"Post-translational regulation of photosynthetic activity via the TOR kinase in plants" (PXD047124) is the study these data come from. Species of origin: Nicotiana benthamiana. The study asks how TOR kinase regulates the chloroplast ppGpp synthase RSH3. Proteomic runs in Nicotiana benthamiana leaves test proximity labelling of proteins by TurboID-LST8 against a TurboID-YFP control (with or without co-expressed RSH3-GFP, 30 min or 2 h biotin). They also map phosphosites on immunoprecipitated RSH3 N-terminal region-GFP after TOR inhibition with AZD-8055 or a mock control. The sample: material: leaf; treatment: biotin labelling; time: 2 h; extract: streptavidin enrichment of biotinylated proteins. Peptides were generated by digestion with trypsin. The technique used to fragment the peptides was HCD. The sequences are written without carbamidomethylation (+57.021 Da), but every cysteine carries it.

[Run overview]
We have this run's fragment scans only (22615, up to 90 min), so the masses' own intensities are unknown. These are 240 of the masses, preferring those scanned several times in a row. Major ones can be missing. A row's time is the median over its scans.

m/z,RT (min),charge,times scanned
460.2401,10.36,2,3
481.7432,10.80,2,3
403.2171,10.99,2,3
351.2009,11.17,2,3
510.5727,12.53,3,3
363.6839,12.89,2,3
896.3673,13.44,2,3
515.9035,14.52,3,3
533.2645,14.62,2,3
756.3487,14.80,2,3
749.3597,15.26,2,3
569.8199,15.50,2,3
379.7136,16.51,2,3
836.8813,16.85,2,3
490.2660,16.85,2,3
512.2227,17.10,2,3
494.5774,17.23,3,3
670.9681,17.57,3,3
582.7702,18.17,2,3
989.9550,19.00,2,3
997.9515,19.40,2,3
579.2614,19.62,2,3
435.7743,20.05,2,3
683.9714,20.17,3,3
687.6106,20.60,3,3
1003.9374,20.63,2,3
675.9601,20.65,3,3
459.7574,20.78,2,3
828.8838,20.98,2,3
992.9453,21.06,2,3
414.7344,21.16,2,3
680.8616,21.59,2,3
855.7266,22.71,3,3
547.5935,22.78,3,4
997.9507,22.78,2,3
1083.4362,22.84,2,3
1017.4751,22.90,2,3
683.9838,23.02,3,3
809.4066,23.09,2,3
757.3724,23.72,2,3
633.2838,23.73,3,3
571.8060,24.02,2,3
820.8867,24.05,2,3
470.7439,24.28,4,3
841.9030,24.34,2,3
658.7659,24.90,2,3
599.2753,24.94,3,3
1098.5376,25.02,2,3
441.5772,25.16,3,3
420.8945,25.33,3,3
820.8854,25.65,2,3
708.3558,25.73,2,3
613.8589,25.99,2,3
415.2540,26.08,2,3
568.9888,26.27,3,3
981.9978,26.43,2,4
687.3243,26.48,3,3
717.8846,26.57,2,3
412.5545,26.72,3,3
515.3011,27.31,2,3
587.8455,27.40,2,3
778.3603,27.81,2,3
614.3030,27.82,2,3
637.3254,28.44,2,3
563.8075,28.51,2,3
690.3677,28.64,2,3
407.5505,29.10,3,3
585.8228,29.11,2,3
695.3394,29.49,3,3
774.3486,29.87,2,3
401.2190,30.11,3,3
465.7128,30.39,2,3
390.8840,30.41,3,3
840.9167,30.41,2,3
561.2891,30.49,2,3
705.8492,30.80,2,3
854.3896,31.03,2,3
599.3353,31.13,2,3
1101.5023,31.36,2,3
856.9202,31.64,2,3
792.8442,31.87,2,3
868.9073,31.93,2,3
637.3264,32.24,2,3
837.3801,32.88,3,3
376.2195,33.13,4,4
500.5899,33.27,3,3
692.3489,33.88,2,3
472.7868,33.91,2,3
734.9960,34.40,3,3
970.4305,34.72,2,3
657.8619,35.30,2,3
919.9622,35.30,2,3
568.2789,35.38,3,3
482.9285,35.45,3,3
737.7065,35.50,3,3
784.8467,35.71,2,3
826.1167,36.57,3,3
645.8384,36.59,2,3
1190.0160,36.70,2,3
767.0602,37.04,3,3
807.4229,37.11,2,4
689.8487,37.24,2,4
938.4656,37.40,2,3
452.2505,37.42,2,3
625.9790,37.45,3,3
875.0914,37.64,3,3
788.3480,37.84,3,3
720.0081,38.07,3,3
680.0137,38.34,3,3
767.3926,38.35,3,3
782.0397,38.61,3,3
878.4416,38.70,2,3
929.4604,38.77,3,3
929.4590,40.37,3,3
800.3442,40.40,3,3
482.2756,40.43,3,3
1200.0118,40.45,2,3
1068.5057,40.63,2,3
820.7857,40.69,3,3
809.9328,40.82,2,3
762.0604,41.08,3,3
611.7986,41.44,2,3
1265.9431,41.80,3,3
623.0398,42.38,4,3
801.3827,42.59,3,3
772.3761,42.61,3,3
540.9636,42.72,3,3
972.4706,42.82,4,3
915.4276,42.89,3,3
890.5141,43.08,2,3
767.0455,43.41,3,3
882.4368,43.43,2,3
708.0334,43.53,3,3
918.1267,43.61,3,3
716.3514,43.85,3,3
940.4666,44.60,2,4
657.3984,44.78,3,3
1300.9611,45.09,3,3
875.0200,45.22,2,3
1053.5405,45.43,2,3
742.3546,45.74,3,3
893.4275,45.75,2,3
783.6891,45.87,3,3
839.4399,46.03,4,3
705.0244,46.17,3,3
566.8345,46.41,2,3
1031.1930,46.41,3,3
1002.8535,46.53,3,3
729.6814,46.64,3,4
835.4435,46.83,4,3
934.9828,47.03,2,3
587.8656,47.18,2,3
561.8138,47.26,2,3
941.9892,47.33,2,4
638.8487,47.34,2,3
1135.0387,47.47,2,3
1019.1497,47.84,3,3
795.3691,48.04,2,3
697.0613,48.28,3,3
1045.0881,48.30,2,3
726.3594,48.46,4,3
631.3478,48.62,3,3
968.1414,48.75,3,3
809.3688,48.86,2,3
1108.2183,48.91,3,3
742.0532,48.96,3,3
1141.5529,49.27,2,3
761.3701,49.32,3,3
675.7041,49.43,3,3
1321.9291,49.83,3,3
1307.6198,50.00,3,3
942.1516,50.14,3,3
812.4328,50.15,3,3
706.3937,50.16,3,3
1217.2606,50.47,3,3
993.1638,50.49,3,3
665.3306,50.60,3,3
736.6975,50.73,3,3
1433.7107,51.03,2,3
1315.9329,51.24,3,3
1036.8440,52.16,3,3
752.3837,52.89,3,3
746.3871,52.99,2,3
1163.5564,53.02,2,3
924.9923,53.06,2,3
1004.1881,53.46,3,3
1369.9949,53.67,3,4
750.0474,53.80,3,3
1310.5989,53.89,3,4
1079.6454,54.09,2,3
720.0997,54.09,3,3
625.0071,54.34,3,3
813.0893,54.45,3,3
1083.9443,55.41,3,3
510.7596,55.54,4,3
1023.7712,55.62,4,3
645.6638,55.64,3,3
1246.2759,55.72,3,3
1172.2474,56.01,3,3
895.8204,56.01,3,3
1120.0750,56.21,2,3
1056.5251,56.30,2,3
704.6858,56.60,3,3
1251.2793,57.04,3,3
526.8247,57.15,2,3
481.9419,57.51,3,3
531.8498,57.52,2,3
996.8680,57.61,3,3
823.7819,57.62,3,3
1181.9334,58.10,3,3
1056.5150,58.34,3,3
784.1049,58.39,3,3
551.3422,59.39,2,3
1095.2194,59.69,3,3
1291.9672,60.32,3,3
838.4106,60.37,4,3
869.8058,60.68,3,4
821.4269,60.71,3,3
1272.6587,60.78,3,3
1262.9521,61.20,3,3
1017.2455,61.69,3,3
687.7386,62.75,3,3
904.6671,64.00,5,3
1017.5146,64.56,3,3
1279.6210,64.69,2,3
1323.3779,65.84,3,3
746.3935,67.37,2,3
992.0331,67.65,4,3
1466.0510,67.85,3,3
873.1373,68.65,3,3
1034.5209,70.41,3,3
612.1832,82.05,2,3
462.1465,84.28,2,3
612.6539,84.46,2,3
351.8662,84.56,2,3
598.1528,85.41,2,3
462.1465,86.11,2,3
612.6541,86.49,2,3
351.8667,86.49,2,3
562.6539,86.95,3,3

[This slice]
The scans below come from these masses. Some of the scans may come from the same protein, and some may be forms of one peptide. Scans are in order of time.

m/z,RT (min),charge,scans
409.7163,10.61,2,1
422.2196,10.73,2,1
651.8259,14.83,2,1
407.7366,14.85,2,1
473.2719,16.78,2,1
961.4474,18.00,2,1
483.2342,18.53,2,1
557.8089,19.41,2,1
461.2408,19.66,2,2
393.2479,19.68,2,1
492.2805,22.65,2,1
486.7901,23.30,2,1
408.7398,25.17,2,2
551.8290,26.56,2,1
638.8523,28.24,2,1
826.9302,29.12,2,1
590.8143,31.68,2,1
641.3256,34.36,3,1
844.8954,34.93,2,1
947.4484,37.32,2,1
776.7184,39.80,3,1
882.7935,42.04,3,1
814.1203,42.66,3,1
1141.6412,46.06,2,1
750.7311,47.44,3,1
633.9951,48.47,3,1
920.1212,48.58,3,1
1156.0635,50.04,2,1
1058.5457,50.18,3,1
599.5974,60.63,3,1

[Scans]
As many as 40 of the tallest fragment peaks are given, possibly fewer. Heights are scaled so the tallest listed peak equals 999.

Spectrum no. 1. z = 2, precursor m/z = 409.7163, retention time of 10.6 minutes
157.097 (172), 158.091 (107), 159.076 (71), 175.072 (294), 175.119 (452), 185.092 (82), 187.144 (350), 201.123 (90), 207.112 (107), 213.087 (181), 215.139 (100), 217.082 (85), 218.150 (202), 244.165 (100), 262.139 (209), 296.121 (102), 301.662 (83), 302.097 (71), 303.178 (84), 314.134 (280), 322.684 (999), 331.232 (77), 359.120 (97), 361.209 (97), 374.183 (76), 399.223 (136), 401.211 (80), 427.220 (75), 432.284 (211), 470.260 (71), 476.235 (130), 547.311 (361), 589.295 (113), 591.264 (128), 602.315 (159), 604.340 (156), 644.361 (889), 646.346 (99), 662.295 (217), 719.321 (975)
Peaks accounted for: 218.150 -> y2, 331.232 -> y3, 432.284 -> y4, 547.311 -> y5, 644.361 -> y6, 322.684 -> y6^2, 175.072 -> b2, 201.123 -> y2-17, 314.134 -> int(PDT), 427.220 -> int(PDTI)
Match: SSPDTIAK (prob. 0.99)
From: Fructose-bisphosphate aldolase (LOC104224289, A0A1U7WAF3, Nicotiana sylvestris)

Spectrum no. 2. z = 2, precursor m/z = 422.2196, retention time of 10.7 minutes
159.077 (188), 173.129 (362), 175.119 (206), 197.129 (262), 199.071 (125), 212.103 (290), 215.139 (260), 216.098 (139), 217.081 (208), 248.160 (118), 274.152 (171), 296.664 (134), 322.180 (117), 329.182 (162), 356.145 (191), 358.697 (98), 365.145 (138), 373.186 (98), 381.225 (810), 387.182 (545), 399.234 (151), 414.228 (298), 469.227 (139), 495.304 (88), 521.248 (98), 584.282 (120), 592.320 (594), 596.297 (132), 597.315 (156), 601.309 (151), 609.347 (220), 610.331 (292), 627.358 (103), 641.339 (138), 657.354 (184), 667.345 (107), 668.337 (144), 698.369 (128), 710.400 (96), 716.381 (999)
Peaks accounted for: 601.309 -> y5, 399.234 -> b3, 610.331 -> b5, 216.098 -> y2-18, 217.081 -> y2-17, 584.282 -> y5-17, 381.225 -> b3-18, 592.320 -> b5-18, 296.664 -> b5-18^2, 215.139 -> a2
Match: ELRPNQS (prob. 0.95)
From: Small ribosomal subunit protein bS16c (rps16, Q3C1G1, Nicotiana sylvestris)

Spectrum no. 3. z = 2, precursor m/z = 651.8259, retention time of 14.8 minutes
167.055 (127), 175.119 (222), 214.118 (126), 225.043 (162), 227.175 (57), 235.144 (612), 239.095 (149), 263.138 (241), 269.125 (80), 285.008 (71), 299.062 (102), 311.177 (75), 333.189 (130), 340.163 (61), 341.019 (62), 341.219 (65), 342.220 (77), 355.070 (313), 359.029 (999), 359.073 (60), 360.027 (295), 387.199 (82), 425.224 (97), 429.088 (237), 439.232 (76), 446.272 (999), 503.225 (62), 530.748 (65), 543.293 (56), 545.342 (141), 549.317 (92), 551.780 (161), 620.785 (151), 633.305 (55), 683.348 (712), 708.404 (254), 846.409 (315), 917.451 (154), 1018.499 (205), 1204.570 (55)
Peaks accounted for: 175.119 -> y1, 387.199 -> y3, 683.348 -> y6, 846.409 -> y7, 917.451 -> y8, 1018.499 -> y9, 214.118 -> b3, 439.232 -> b6-18
Match: VGGATAYPAQPDR (prob. 0.99)
From: Derlin (LOC107781441, A0A1S3YZ57, Nicotiana tabacum)

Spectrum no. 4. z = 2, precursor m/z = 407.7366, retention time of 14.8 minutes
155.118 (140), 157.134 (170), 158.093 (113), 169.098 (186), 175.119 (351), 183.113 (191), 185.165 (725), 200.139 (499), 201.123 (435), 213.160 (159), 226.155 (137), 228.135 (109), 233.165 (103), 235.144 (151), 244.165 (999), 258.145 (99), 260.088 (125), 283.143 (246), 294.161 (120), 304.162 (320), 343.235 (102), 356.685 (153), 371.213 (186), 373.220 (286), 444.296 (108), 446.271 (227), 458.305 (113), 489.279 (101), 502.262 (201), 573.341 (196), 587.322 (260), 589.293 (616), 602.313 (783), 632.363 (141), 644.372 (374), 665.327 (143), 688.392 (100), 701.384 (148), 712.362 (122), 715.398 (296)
Peaks accounted for: 244.165 -> y2, 343.235 -> y3, 602.313 -> y6, 715.398 -> y7, 213.160 -> b2, 226.155 -> y2-18, 185.165 -> a2, 258.145 -> int(LGS), 260.088 -> int(GSD)
Match: VLGSDVPK (prob. 0.95)
From: mitochondrial processing peptidase (LOC107795839, A0A1S4ABI5, Nicotiana tabacum)

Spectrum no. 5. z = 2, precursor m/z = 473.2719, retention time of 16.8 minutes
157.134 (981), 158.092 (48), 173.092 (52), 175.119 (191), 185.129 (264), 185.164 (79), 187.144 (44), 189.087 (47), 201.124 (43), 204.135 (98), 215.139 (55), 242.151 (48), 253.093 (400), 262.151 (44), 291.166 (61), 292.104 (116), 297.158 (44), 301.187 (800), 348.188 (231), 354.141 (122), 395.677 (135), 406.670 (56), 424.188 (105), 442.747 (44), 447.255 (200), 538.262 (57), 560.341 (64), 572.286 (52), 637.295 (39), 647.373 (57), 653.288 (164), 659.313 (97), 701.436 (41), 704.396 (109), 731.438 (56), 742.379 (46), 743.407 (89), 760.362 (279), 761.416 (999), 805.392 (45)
Peaks accounted for: 204.135 -> y2, 291.166 -> y3, 348.188 -> y4, 447.255 -> y5, 560.341 -> y6, 647.373 -> y7, 704.396 -> y8, 761.416 -> y9, 185.129 -> b2, 242.151 -> b3, 743.407 -> y9-18, 157.134 -> a2, 201.124 -> int(SI)
Match: ALGGSIVGSGK (prob. 0.99)
From: Protein DJ-1 homolog D (LOC104230336, A0A1U7X3H2, Nicotiana sylvestris)

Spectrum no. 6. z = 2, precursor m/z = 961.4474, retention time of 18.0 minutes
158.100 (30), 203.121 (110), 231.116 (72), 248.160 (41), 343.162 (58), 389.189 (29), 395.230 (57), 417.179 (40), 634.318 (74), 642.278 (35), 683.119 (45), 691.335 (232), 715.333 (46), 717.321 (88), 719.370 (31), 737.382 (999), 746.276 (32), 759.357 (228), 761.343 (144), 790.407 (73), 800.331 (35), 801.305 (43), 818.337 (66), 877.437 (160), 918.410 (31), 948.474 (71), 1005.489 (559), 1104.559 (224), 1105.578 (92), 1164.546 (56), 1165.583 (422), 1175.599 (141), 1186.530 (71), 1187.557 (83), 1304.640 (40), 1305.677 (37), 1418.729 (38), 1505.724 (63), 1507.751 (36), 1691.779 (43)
Peaks accounted for: 634.318 -> y7, 691.335 -> y8, 790.407 -> y9, 877.437 -> y10, 948.474 -> y11, 1005.489 -> y12, 1104.559 -> y13, 1175.599 -> y14, 1304.640 -> y15, 1505.724 -> y17, 1691.779 -> y19, 231.116 -> b2, 417.179 -> b4, 818.337 -> b8, 800.331 -> b8-18, 801.305 -> b8-17, 203.121 -> a2
Match: MVGESNEAVGASVGGGTSGQK (prob. 0.99)
From: ATP-dependent Clp protease ATP-binding subunit clpA homolog CD4B, chloroplastic-like (LOC104220376, A0A1U7W5K1, Nicotiana sylvestris)

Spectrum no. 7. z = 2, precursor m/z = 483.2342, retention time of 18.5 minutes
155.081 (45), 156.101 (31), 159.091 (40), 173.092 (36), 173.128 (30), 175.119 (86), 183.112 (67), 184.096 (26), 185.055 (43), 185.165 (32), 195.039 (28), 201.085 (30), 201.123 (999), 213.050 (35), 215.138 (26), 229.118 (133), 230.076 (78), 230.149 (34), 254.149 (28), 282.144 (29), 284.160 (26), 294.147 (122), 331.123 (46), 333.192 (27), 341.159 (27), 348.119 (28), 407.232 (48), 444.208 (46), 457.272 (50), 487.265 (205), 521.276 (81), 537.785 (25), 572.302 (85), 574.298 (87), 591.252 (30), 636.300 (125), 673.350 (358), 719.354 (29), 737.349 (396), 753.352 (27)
Peaks accounted for: 294.147 -> y2, 407.232 -> y3, 521.276 -> y4, 636.300 -> y5, 737.349 -> y6, 229.118 -> b2, 230.149 -> y2-64, 572.302 -> y5-64, 673.350 -> y6-64, 201.123 -> a2, 215.138 -> int(LT), 230.076 -> int(DN), 331.123 -> int(TDN), 444.208 -> int(LTDN)
Match: DLTDNLM[Oxidation]K (prob. 0.99)
From: a variant or close relative of Actin-7 (LOC104212710, A0A1U7V1U6, Nicotiana sylvestris)

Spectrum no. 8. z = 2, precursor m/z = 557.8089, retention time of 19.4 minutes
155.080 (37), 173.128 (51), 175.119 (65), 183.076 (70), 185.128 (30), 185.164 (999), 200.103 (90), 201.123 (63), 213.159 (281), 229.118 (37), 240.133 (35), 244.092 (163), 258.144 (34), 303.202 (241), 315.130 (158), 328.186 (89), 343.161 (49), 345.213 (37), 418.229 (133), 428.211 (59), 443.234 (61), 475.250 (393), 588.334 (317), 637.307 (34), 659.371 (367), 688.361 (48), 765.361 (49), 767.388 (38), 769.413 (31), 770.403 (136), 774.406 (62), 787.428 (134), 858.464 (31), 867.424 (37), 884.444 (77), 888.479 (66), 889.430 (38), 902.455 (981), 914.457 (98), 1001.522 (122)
Peaks accounted for: 303.202 -> y3, 418.229 -> y4, 475.250 -> y5, 588.334 -> y6, 659.371 -> y7, 787.428 -> y8, 902.455 -> y9, 1001.522 -> y10, 213.159 -> b2, 328.186 -> b3, 770.403 -> y8-17, 884.444 -> y9-18, 185.164 -> a2, 185.128 -> int(AL), 200.103 -> int(QA), 244.092 -> int(DQ), 315.130 -> int(DQA), 343.161 -> int(VDQ), 428.211 -> int(DQAL)
Match: LVDQALGN[Deamidated]GVK (prob. 0.99)
From: Haloacid dehalogenase-like hydrolase domain-containing protein At3g48420 (LOC104238432, A0A1U7XN87, Nicotiana sylvestris)

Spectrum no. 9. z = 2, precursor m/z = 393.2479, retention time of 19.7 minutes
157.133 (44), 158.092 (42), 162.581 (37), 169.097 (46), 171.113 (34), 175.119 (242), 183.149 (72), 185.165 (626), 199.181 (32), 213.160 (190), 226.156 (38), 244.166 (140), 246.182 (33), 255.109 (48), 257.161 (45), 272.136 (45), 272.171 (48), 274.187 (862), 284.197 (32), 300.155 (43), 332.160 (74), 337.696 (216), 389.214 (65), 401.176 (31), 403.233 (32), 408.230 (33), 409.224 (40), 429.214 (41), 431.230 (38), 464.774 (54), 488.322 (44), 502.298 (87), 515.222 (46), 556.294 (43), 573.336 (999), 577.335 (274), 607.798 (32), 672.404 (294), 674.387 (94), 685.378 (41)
Peaks accounted for: 175.119 -> y1, 274.187 -> y2, 389.214 -> y3, 502.298 -> y4, 573.336 -> y5, 672.404 -> y6, 213.160 -> b2, 284.197 -> b3, 158.092 -> y1-17, 257.161 -> y2-17, 185.165 -> a2, 171.113 -> int(VA), 300.155 -> int(AID)
Match: IVAIDVR (prob. 0.99)
From: Small ribosomal subunit protein bS16c (rps16, Q3C1G1, Nicotiana sylvestris)

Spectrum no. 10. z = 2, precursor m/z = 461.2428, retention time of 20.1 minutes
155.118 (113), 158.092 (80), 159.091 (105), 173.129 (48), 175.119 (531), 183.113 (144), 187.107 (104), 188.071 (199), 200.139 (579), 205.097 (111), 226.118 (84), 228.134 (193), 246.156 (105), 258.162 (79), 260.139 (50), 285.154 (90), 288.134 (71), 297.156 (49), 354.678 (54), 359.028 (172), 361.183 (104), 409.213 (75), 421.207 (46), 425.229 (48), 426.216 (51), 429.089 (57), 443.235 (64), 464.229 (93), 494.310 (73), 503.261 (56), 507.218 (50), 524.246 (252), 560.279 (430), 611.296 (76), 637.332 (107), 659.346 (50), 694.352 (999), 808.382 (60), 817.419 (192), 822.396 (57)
Peaks accounted for: 175.119 -> y1, 361.183 -> y3, 524.246 -> y4, 637.332 -> y5, 694.352 -> y6, 228.134 -> b2, 285.154 -> b3, 158.092 -> y1-17, 507.218 -> y4-17, 200.139 -> a2
Match: NLGLYGER (prob. 0.99)
From: Aspartate aminotransferase (LOC104237430, A0A1U7XJU6, Nicotiana sylvestris)

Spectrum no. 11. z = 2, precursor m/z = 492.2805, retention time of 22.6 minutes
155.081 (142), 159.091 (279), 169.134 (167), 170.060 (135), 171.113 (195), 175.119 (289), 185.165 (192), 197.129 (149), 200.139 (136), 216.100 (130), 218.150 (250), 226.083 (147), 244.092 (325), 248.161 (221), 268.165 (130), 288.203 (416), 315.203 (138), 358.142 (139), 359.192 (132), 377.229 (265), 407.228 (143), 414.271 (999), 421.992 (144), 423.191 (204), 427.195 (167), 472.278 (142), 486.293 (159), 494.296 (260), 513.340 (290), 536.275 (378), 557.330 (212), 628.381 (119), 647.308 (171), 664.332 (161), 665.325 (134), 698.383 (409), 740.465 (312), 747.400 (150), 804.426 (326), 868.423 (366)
Peaks accounted for: 414.271 -> y4, 513.340 -> y5, 740.465 -> y7, 244.092 -> b2, 226.083 -> b2-18, 216.100 -> a2, 268.165 -> int(PGI)
Match: DQNIVPGIK (prob. 0.99)
From: Fructose-bisphosphate aldolase (LOC104224289, A0A1U7WAF3, Nicotiana sylvestris)

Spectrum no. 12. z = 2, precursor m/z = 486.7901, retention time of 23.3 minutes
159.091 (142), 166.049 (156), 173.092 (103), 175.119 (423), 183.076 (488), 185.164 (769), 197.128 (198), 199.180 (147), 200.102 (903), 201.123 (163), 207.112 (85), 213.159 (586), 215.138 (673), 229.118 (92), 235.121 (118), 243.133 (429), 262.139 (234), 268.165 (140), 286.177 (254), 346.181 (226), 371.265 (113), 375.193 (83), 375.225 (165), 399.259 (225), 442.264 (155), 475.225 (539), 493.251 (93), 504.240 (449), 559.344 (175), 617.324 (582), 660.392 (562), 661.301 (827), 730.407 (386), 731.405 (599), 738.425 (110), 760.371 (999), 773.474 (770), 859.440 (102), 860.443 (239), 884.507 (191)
Peaks accounted for: 262.139 -> y2, 375.225 -> y3, 559.344 -> y5, 660.392 -> y6, 773.474 -> y7, 200.102 -> b2, 884.507 -> y8-17, 442.264 -> y8-18^2, 183.076 -> b2-17, 268.165 -> int(ITA-18), 286.177 -> int(ITA), 399.259 -> int(ITAL)
Match: AQITALIDK (prob. 0.99)
From: a variant or close relative of ATP-dependent Clp protease ATP-binding subunit clpA homolog CD4B, chloroplastic-like (LOC104220376, A0A1U7W5K1, Nicotiana sylvestris)
Probably mixed in: LVVWGQDR (2+, m/z 486.77): 175.119 -> y1, 213.159 -> b2, 475.225 -> y4, 661.301 -> y5, 760.371 -> y6, 859.440 -> y7

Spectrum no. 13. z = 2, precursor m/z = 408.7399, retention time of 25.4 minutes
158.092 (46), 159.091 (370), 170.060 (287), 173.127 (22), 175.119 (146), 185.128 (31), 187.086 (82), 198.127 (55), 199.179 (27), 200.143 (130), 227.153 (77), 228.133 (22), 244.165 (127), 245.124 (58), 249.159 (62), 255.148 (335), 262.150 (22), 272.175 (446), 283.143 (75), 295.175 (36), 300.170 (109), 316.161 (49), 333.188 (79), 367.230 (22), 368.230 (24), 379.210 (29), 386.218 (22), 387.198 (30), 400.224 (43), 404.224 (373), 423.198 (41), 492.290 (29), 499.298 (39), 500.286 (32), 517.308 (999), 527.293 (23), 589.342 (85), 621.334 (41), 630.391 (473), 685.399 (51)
Peaks accounted for: 175.119 -> y1, 262.150 -> y2, 333.188 -> y3, 404.224 -> y4, 517.308 -> y5, 630.391 -> y6, 300.170 -> b2, 158.092 -> y1-17, 245.124 -> y2-17, 316.161 -> y3-17, 386.218 -> y4-18, 387.198 -> y4-17, 499.298 -> y5-18, 500.286 -> y5-17, 272.175 -> a2, 400.224 -> parent-17^2, 185.128 -> int(LA), 159.091 -> imm(W)
Match: WLLAASR (prob. 0.99)
From: Small ribosomal subunit protein uS7cz/uS7cy (rps7-A, Q3C1M8, Nicotiana sylvestris)

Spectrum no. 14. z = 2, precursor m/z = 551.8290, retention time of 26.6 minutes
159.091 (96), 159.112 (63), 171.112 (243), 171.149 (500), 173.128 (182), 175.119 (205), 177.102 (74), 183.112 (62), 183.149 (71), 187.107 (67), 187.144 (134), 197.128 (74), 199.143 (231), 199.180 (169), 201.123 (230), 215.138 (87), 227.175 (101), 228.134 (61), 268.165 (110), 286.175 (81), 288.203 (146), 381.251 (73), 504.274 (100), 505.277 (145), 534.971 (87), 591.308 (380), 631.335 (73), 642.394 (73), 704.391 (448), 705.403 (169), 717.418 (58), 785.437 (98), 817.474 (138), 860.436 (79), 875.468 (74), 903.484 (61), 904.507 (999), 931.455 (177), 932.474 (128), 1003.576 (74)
Peaks accounted for: 175.119 -> y1, 288.203 -> y2, 504.274 -> y4, 591.308 -> y5, 704.391 -> y6, 817.474 -> y7, 904.507 -> y8, 1003.576 -> y9, 199.143 -> b2, 286.175 -> b3, 268.165 -> b3-18, 381.251 -> b4-18, 171.149 -> a2, 159.112 -> int(VS-28), 173.128 -> int(SL-28), 183.112 -> int(SL-18), 187.107 -> int(VS), 199.180 -> int(LI-28), 201.123 -> int(SL), 227.175 -> int(LI)
Match: VVSLISSEIR (prob. 0.99)
From: Calcyclin-binding protein (LOC104233551, A0A1U7X339, Nicotiana sylvestris)

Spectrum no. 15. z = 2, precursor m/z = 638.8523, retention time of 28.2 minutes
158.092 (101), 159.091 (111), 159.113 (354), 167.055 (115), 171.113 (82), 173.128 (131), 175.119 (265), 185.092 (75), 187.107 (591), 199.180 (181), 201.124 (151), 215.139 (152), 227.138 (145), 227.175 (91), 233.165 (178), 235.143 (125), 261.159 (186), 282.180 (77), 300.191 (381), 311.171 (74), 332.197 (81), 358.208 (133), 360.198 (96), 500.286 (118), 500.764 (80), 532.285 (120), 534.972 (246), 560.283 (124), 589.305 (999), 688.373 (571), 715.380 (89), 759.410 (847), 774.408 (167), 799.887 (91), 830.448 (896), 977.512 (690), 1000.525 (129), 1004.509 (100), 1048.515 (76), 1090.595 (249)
Peaks accounted for: 175.119 -> y1, 360.198 -> y3, 532.285 -> y5, 589.305 -> y6, 688.373 -> y7, 759.410 -> y8, 830.448 -> y9, 977.512 -> y10, 1090.595 -> y11, 187.107 -> b2, 300.191 -> b3, 158.092 -> y1-17, 282.180 -> b3-18, 500.286 -> b5-18, 159.113 -> a2, 171.113 -> int(AV), 233.165 -> int(LF-28), 261.159 -> int(LF), 332.197 -> int(LFA)
Match: SVLFAAVGTAGQR (prob. 0.99)
From: aldehyde dehydrogenase (NAD(+)) (LOC104236891, A0A1U7XQP3, Nicotiana sylvestris)

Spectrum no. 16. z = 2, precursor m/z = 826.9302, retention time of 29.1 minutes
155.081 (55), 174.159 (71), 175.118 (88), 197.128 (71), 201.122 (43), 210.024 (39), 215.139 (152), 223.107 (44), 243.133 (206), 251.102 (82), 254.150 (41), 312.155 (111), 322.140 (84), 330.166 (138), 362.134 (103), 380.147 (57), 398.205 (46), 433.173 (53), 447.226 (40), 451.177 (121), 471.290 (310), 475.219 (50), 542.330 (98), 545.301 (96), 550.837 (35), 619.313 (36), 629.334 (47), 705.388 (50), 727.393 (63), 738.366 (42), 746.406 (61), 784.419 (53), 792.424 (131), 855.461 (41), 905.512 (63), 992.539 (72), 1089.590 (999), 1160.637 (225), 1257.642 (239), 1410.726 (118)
Peaks accounted for: 471.290 -> y5, 542.330 -> y6, 705.388 -> y7, 792.424 -> y8, 905.512 -> y9, 992.539 -> y10, 1089.590 -> y11, 545.301 -> y11^2, 1160.637 -> y12, 1410.726 -> y14, 243.133 -> b2, 330.166 -> b3, 201.122 -> y2-17, 312.155 -> b3-18, 475.219 -> b4-18, 215.139 -> a2, 197.128 -> int(PV), 223.107 -> int(SY-28), 251.102 -> int(SY), 254.150 -> int(PVG), 322.140 -> int(SYA), 362.134 -> int(ESY-18), 380.147 -> int(ESY)
Match: IESYAPSLSYAPVGAK (prob. 0.99)
From: Protein FLUORESCENT IN BLUE LIGHT, chloroplastic-like isoform X1 (LOC104225102, A0A1U7WLM6, Nicotiana sylvestris)

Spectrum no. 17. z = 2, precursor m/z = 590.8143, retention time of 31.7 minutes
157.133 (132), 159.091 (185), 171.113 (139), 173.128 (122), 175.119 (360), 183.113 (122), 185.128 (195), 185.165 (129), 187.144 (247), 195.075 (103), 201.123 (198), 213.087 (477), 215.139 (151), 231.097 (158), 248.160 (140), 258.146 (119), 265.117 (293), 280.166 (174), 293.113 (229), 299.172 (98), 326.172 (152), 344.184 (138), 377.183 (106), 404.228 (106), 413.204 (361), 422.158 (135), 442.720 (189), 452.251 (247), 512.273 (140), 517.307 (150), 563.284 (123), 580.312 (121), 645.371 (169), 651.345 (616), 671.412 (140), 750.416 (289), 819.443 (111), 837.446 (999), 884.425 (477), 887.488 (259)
Peaks accounted for: 248.160 -> y2, 452.251 -> y4, 580.312 -> y5, 651.345 -> y6, 326.172 -> y6^2, 750.416 -> y7, 837.446 -> y8, 231.097 -> b2, 344.184 -> b3, 563.284 -> y5-17, 819.443 -> y8-18, 213.087 -> b2-18, 413.204 -> b4-18, 512.273 -> b5-18, 171.113 -> int(VA), 173.128 -> int(LS-28), 183.113 -> int(LS-18), 187.144 -> int(TL-28), 201.123 -> int(LS), 215.139 -> int(TL), 258.146 -> int(SVA), 299.172 -> int(VAQ)
Match: [Acetyl]-STLSVAQGFTK (prob. 0.99)
From: GDT1 family protein (LOC104241969, A0A1U7Y7L8, Nicotiana sylvestris)

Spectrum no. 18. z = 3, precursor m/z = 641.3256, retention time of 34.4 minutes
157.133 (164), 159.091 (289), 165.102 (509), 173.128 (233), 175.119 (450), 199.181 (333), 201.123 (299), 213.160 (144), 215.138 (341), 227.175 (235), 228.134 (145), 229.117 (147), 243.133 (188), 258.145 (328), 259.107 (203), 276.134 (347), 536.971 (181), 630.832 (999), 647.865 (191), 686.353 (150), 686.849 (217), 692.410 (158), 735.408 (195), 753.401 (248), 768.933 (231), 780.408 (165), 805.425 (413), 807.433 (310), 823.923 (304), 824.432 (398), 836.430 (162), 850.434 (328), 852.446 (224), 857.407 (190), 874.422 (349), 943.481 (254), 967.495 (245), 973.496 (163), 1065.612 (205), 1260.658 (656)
Peaks accounted for: 175.119 -> y1, 692.410 -> y5, 807.433 -> y6, 1260.658 -> y10, 630.832 -> y10^2, 780.408 -> y13^2, 823.923 -> y14^2, 276.134 -> b2, 874.422 -> b15^2, 686.353 -> y11-18^2, 259.107 -> b2-17, 258.145 -> int(SGL), 686.849 -> y11-18^2+i, 824.432 -> y14^2+i
Match: FQSGLEPENIDKEFLR (prob. 0.90)
From: Phosphoribosylaminoimidazole-succinocarboxamide synthase, chloroplastic (LOC104227966, A0A1U7WFA8, Nicotiana sylvestris)

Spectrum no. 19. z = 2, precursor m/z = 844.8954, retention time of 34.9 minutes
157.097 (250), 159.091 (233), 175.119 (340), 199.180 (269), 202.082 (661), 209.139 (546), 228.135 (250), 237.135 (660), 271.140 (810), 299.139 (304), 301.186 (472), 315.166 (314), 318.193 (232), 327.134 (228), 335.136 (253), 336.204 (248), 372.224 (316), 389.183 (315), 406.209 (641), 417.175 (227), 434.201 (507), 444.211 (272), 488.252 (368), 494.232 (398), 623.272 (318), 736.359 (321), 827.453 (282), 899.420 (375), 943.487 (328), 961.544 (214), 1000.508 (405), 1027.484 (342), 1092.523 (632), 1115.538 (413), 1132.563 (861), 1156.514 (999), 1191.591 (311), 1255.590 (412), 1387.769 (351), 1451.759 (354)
Peaks accounted for: 494.232 -> y4, 623.272 -> y5, 736.359 -> y6, 899.420 -> y7, 1027.484 -> y8, 1156.514 -> y9, 1255.590 -> y10, 157.097 -> b2, 271.140 -> b3, 434.201 -> b4, 1092.523 -> y9-64, 1191.591 -> y10-64, 417.175 -> b4-17, 406.209 -> a4, 335.136 -> int(GNY)
Match: VGNYVEQYIEAM[Oxidation]EK (prob. 0.99)
From: methionine--tRNA ligase (LOC104243638, A0A1U7YED8, Nicotiana sylvestris)

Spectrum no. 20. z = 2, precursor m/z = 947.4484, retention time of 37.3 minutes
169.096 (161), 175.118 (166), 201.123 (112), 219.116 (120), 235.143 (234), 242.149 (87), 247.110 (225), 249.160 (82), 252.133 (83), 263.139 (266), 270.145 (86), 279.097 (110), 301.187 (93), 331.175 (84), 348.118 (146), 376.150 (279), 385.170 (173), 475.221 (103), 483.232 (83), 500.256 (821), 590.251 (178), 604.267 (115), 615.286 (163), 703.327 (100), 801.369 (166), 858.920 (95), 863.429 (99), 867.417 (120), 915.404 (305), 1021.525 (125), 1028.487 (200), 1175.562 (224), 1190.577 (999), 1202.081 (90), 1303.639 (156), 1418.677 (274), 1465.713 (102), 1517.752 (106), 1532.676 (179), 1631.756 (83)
Peaks accounted for: 175.118 -> y1, 500.256 -> y4, 615.286 -> y5, 801.369 -> y6, 915.404 -> y7, 1028.487 -> y8, 1175.562 -> y9, 1303.639 -> y10, 1532.676 -> y12, 1631.756 -> y13, 263.139 -> b2, 483.232 -> y4-17, 235.143 -> a2
Match: VYVNDQFLNWDPNNR (prob. 0.99)
From: phosphoenolpyruvate carboxykinase (ATP) (LOC104235885, A0A1U7XED9, Nicotiana sylvestris)

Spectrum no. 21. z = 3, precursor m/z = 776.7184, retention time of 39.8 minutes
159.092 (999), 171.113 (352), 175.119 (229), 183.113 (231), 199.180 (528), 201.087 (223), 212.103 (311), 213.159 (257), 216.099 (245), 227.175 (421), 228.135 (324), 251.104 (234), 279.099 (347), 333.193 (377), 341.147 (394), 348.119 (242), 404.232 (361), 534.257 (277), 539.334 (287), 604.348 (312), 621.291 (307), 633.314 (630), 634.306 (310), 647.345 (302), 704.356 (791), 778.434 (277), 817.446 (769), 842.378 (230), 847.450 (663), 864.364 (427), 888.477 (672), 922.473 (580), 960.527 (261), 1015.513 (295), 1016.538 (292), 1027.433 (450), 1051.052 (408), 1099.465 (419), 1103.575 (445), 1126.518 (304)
Peaks accounted for: 633.314 -> y6, 704.356 -> y7, 817.446 -> y8, 888.477 -> y9, 1016.538 -> y10, 1103.575 -> y11, 864.364 -> b7, 1027.433 -> b8, 1126.518 -> b9
Match: QFQTETEYVVSQAIAAQEASK (prob. 0.90)
From: Protein ROOT HAIR DEFECTIVE 3 homolog (LOC104220115, A0A1U7W4M5, Nicotiana sylvestris)

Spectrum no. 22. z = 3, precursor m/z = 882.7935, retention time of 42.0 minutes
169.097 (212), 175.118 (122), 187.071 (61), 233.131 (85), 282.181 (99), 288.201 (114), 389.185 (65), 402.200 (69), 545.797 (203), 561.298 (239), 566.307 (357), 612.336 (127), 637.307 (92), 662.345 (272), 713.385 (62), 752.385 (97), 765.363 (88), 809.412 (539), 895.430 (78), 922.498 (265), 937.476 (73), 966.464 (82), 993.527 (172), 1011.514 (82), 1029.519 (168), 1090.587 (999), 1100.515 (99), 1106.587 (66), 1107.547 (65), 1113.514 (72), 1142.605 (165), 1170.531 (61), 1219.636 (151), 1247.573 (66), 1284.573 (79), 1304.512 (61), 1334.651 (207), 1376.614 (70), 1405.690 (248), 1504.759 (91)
Peaks accounted for: 175.118 -> y1, 288.201 -> y2, 561.298 -> y5, 662.345 -> y6, 809.412 -> y7, 922.498 -> y8, 993.527 -> y9, 1090.587 -> y10, 545.797 -> y10^2, 1219.636 -> y11, 1334.651 -> y12, 1405.690 -> y13, 1504.759 -> y14, 402.200 -> b4, 612.336 -> b6, 713.385 -> b7, 1029.519 -> b10, 1142.605 -> b11, 1011.514 -> b10-18, 169.097 -> int(PA), 187.071 -> int(AD), 282.181 -> int(PAI)
Match: LSSNPITTSQLVADEPAIFTGSEIR (prob. 0.99)
From: mitochondrial processing peptidase (LOC107795839, A0A1S4ABI5, Nicotiana tabacum)

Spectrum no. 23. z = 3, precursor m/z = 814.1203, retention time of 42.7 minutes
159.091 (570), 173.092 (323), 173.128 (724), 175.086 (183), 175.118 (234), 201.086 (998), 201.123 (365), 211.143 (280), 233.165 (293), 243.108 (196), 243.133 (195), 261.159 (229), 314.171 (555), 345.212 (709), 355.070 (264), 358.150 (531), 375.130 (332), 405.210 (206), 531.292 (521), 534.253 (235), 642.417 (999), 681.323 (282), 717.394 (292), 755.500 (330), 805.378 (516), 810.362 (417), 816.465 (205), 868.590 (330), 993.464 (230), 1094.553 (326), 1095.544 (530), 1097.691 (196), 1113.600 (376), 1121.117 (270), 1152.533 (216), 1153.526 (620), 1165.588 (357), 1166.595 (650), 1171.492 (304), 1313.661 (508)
Peaks accounted for: 642.417 -> y6, 755.500 -> y7, 868.590 -> y8, 1097.691 -> y10, 201.123 -> b2, 173.128 -> a2
Match: TVNQDGFKPNLETQLIPLLATK (prob. 0.60)
From: aspartyl aminopeptidase (LOC104248413, A0A1U7YUT6, Nicotiana sylvestris), if the peptide is right
Probably mixed in: AELFADYVSVWPTK (2+, m/z 813.41): 201.086 -> b2, 314.171 -> b3, 345.212 -> y3, 531.292 -> y4, 717.394 -> y6, 810.362 -> b7, 1094.553 -> y9, 1165.588 -> y10

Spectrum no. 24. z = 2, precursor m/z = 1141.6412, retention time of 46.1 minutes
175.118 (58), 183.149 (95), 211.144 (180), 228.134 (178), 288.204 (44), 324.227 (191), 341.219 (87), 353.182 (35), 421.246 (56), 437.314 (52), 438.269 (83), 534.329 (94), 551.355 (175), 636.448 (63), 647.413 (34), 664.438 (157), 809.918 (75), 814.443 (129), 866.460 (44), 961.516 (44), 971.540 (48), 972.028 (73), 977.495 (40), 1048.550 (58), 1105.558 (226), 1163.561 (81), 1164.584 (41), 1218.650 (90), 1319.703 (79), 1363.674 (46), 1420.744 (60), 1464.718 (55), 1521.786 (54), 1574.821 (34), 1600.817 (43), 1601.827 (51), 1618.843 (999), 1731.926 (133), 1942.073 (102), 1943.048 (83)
Peaks accounted for: 175.118 -> y1, 288.204 -> y2, 814.443 -> y7, 961.516 -> y8, 1048.550 -> y9, 1105.558 -> y10, 1218.650 -> y11, 1319.703 -> y12, 1420.744 -> y13, 1521.786 -> y14, 1618.843 -> y15, 809.918 -> y15^2, 1731.926 -> y16, 866.460 -> y16^2, 1942.073 -> y18, 971.540 -> y18^2, 228.134 -> b2, 341.219 -> b3, 438.269 -> b4, 551.355 -> b5, 664.438 -> b6, 1600.817 -> y15-18, 1601.827 -> y15-17, 421.246 -> b4-17, 534.329 -> b5-17, 647.413 -> b6-17, 636.448 -> a6, 183.149 -> int(LP-28), 211.144 -> int(LP), 324.227 -> int(LPI), 437.314 -> int(LPIL)
Match: LNLPILPTTTIGSFPQTAELR (prob. 0.75)

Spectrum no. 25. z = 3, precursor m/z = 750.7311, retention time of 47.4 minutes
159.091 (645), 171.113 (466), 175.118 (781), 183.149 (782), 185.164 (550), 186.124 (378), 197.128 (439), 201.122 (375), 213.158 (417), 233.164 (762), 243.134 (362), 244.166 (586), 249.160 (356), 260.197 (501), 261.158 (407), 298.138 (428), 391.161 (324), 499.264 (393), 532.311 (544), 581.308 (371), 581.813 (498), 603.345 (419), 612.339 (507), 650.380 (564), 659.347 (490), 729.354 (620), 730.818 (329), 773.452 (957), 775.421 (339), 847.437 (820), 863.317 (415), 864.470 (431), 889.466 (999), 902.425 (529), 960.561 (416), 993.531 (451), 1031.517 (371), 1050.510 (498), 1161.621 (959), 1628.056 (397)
Peaks accounted for: 260.197 -> y2, 864.470 -> y7, 993.531 -> y8, 1161.621 -> y10, 581.308 -> y10^2, 499.264 -> b4, 612.339 -> b5, 775.421 -> b6, 889.466 -> b7, 298.138 -> int(PAE), 581.813 -> y10^2+i
Match: FTHILYNLSPAELYEQAIK (prob. 0.90)
From: phosphoenolpyruvate carboxykinase (ATP) (LOC104235885, A0A1U7XED9, Nicotiana sylvestris)

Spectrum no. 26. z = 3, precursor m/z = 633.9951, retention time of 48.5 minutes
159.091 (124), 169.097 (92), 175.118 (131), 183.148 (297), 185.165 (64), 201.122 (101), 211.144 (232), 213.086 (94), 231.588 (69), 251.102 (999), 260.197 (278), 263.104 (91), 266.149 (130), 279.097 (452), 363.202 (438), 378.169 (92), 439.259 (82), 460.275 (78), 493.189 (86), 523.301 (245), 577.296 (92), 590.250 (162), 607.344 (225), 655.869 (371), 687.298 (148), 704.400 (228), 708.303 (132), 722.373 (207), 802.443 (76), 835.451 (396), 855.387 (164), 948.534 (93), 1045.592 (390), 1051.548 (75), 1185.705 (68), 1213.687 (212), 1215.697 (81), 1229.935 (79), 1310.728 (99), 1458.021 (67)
Peaks accounted for: 260.197 -> y2, 460.275 -> y4, 607.344 -> y5, 722.373 -> y6, 835.451 -> y7, 948.534 -> y8, 1045.592 -> y9, 523.301 -> y9^2, 1213.687 -> y11, 1310.728 -> y12, 655.869 -> y12^2, 704.400 -> y13^2, 279.097 -> b2, 378.169 -> b3, 493.189 -> b4, 590.250 -> b5, 687.298 -> b6, 855.387 -> b8, 802.443 -> y15-18^2, 251.102 -> a2, 169.097 -> int(PA), 183.148 -> int(PL-28), 211.144 -> int(PL), 213.086 -> int(DP), 263.104 -> int(DF), 266.149 -> int(PPA), 363.202 -> int(PPPA)
Match: DYVDPPPAPLLDFAELK (prob. 0.99)
From: Aquaporin PIP2-7 (LOC104231461, A0A1U7X799, Nicotiana sylvestris)

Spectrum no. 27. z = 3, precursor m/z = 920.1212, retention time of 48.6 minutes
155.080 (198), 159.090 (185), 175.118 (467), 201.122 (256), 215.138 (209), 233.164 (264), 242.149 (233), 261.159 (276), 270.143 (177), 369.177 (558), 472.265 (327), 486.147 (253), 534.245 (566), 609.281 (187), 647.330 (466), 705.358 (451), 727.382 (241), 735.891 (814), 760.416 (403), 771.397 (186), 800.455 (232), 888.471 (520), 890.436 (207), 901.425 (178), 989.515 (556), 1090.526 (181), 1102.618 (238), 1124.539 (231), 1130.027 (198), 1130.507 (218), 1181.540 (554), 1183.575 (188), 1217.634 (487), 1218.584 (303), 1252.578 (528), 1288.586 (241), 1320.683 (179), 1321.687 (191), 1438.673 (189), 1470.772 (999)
Peaks accounted for: 175.118 -> y1, 534.245 -> y4, 647.330 -> y5, 760.416 -> y6, 888.471 -> y7, 989.515 -> y8, 1102.618 -> y9, 1217.634 -> y10, 1470.772 -> y13, 735.891 -> y13^2, 771.397 -> y14^2, 901.425 -> b9, 1288.586 -> b13, 727.382 -> y13-17^2, 270.143 -> b3-18, 155.080 -> int(PG), 215.138 -> int(LT), 242.149 -> int(QL), 369.177 -> int(PGVD)
Match: VSTGDVNVEMNAAPGVDLTQLLNNMR (prob. 0.90)
From: Keratin, type I cytoskeletal 10 (KRT10, P13645, Homo sapiens) (or a close relative), a common contaminant

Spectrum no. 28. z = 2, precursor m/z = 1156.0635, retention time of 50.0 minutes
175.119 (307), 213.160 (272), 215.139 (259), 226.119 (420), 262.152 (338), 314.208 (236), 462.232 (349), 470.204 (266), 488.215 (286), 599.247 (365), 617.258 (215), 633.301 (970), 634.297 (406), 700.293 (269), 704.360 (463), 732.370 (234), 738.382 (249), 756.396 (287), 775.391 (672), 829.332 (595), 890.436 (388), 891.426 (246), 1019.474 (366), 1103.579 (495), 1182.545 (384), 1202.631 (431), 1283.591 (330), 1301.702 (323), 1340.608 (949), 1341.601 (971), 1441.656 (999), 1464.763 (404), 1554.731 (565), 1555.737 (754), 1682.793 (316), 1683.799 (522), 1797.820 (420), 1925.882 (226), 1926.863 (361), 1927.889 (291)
Peaks accounted for: 704.360 -> y7, 1103.579 -> y11, 1202.631 -> y12, 1301.702 -> y13, 1464.763 -> y14, 488.215 -> b4, 617.258 -> b5, 470.204 -> b4-18, 599.247 -> b5-18, 700.293 -> b6-18, 829.332 -> b7-18
Match: [Gln->pyro-Glu]-QFQTETEYVVSQAIAAQEASK (prob. 0.90)
From: Protein ROOT HAIR DEFECTIVE 3 homolog (LOC104220115, A0A1U7W4M5, Nicotiana sylvestris)

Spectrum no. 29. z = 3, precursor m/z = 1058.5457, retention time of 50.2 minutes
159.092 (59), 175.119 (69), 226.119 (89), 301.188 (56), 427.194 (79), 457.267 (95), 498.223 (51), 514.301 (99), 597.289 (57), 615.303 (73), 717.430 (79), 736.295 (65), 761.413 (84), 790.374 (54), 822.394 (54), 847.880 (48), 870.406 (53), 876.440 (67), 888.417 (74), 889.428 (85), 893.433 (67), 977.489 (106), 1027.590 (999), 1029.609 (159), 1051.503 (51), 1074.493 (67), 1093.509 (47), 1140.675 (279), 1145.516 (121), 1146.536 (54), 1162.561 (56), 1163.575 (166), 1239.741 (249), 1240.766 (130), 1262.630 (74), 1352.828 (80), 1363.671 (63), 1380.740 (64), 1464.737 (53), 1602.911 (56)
Peaks accounted for: 175.119 -> y1, 717.430 -> y7, 1027.590 -> y10, 514.301 -> y10^2, 1140.675 -> y11, 1239.741 -> y12, 1352.828 -> y13, 1602.911 -> y15, 615.303 -> b6, 888.417 -> b8, 1074.493 -> b10, 1145.516 -> b11, 457.267 -> y9-17^2, 498.223 -> b5-18, 597.289 -> b6-18, 870.406 -> b8-18, 427.194 -> int(PSNQ)
Match: LADESVCIGEAPSNQSYLVIPNVLSAAISR (prob. 0.90)
From: Biotin carboxylase (LOC104211567, A0A1U7VAS9, Nicotiana sylvestris)

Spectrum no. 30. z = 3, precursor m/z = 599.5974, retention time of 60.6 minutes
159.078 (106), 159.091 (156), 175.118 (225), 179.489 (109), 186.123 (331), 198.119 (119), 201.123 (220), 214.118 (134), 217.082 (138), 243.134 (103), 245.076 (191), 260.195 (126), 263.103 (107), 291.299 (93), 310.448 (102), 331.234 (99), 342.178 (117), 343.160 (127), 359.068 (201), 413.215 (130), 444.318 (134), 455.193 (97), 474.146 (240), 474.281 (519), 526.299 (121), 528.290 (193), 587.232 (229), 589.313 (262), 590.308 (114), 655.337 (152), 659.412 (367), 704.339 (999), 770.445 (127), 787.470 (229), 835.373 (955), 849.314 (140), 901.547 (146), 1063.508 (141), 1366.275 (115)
Peaks accounted for: 175.118 -> y1, 474.281 -> y3, 589.313 -> y4, 704.339 -> y5, 835.373 -> y6, 1063.508 -> y8, 245.076 -> b2, 474.146 -> b4, 587.232 -> b5, 849.314 -> b7, 217.082 -> a2, 263.103 -> int(FD), 343.160 -> int(NDL), 159.091 -> imm(W)
Match: DENDLFDIMDDWLR (prob. 0.99)
From: Photosystem II D2 protein (psbD, Q3C1I4, Nicotiana sylvestris)
Probably mixed in: NVQALEIELQSQLALK (3+, m/z 599.67): 214.118 -> b2, 260.195 -> y2, 331.234 -> y3, 342.178 -> b3, 413.215 -> b4, 444.318 -> y4, 526.299 -> b5, 655.337 -> b6, 659.412 -> y6, 787.470 -> y7

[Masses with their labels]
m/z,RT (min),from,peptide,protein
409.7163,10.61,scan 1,SSPDTIAK,Fructose-bisphosphate aldolase (A0A1U7WAF3)
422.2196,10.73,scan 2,ELRPNQS,rps16
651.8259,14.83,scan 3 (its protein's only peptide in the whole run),VGGATAYPAQPDR,Derlin (A0A1S3YZ57) (rests on one peptide)
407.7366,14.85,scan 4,VLGSDVPK,mitochondrial processing peptidase (A0A1S4ABI5)
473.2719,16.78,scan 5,ALGGSIVGSGK,Protein DJ-1 homolog D (A0A1U7X3H2)
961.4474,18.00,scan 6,MVGESNEAVGASVGGGTSGQK,"ATP-dependent Clp protease ATP-binding subunit clpA homolog CD4B, chloroplastic-like (A0A1U7W5K1)"
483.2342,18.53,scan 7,DLTDNLM[Oxidation]K,a variant or close relative of Actin-7 (A0A1U7V1U6)
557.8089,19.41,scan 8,LVDQALGN[Deamidated]GVK,Haloacid dehalogenase-like hydrolase domain-containing protein At3g48420 (A0A1U7XN87)
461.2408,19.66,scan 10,NLGLYGER,Aspartate aminotransferase (A0A1U7XJU6)
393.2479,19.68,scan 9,IVAIDVR,rps16
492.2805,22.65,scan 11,DQNIVPGIK,Fructose-bisphosphate aldolase (A0A1U7WAF3)
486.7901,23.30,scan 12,AQITALIDK,"a variant or close relative of ATP-dependent Clp protease ATP-binding subunit clpA homolog CD4B, chloroplastic-like (A0A1U7W5K1)"
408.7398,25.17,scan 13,WLLAASR,rps7-A
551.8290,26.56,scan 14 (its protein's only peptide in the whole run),VVSLISSEIR,Calcyclin-binding protein (A0A1U7X339) (rests on one peptide)
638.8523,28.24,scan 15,SVLFAAVGTAGQR,aldehyde dehydrogenase (NAD(+)) (A0A1U7XQP3)
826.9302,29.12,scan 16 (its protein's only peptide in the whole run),IESYAPSLSYAPVGAK,"Protein FLUORESCENT IN BLUE LIGHT, chloroplastic-like isoform X1 (A0A1U7WLM6) (rests on one peptide)"
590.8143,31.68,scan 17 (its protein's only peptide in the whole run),[Acetyl]-STLSVAQGFTK,GDT1 family protein (A0A1U7Y7L8) (rests on one peptide)
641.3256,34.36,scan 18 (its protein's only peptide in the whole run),FQSGLEPENIDKEFLR,"Phosphoribosylaminoimidazole-succinocarboxamide synthase, chloroplastic (A0A1U7WFA8) (rests on one peptide)"
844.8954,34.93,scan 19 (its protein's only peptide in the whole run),VGNYVEQYIEAM[Oxidation]EK,methionine--tRNA ligase (A0A1U7YED8) (rests on one peptide)
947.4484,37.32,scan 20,VYVNDQFLNWDPNNR,phosphoenolpyruvate carboxykinase (ATP) (A0A1U7XED9)
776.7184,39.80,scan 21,QFQTETEYVVSQAIAAQEASK,Protein ROOT HAIR DEFECTIVE 3 homolog (A0A1U7W4M5)
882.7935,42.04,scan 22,LSSNPITTSQLVADEPAIFTGSEIR,mitochondrial processing peptidase (A0A1S4ABI5)
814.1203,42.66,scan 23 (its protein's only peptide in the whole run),TVNQDGFKPNLETQLIPLLATK (uncertain),"aspartyl aminopeptidase (A0A1U7YUT6), if the peptide is right (rests on one peptide)"
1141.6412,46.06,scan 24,LNLPILPTTTIGSFPQTAELR (uncertain),-
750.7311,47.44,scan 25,FTHILYNLSPAELYEQAIK,phosphoenolpyruvate carboxykinase (ATP) (A0A1U7XED9)
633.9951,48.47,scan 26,DYVDPPPAPLLDFAELK,Aquaporin PIP2-7 (A0A1U7X799)
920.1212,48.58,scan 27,VSTGDVNVEMNAAPGVDLTQLLNNMR,"KRT10 of Homo sapiens (or a close relative), a contaminant"
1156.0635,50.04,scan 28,[Gln->pyro-Glu]-QFQTETEYVVSQAIAAQEASK,Protein ROOT HAIR DEFECTIVE 3 homolog (A0A1U7W4M5)
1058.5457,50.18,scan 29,LADESVCIGEAPSNQSYLVIPNVLSAAISR,Biotin carboxylase (A0A1U7VAS9)
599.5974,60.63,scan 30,DENDLFDIMDDWLR,psbD

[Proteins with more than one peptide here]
- Scans 1 and 11: 2 peptides of Fructose-bisphosphate aldolase (LOC104224289, A0A1U7WAF3, Nicotiana sylvestris). These scans cover residues 135-143 and 278-285 of its 395 residues.
- Scans 2 and 9: 2 peptides of Small ribosomal subunit protein bS16c (rps16, Q3C1G1, Nicotiana sylvestris). These scans cover residues 19-25 and 79-85 of its 85 residues.
- Scans 4 and 22: 2 peptides of mitochondrial processing peptidase (LOC107795839, A0A1S4ABI5, Nicotiana tabacum). These scans cover residues 185-192 and 303-327 of its 531 residues.
- Scans 6 and 12: 2 peptides of ATP-dependent Clp protease ATP-binding subunit clpA homolog CD4B, chloroplastic-like (LOC104220376, A0A1U7W5K1, Nicotiana sylvestris) or of its close relatives.
- Scans 20 and 25: 2 peptides of phosphoenolpyruvate carboxykinase (ATP) (LOC104235885, A0A1U7XED9, Nicotiana sylvestris). These scans cover residues 139-157 and 230-244 of its 662 residues.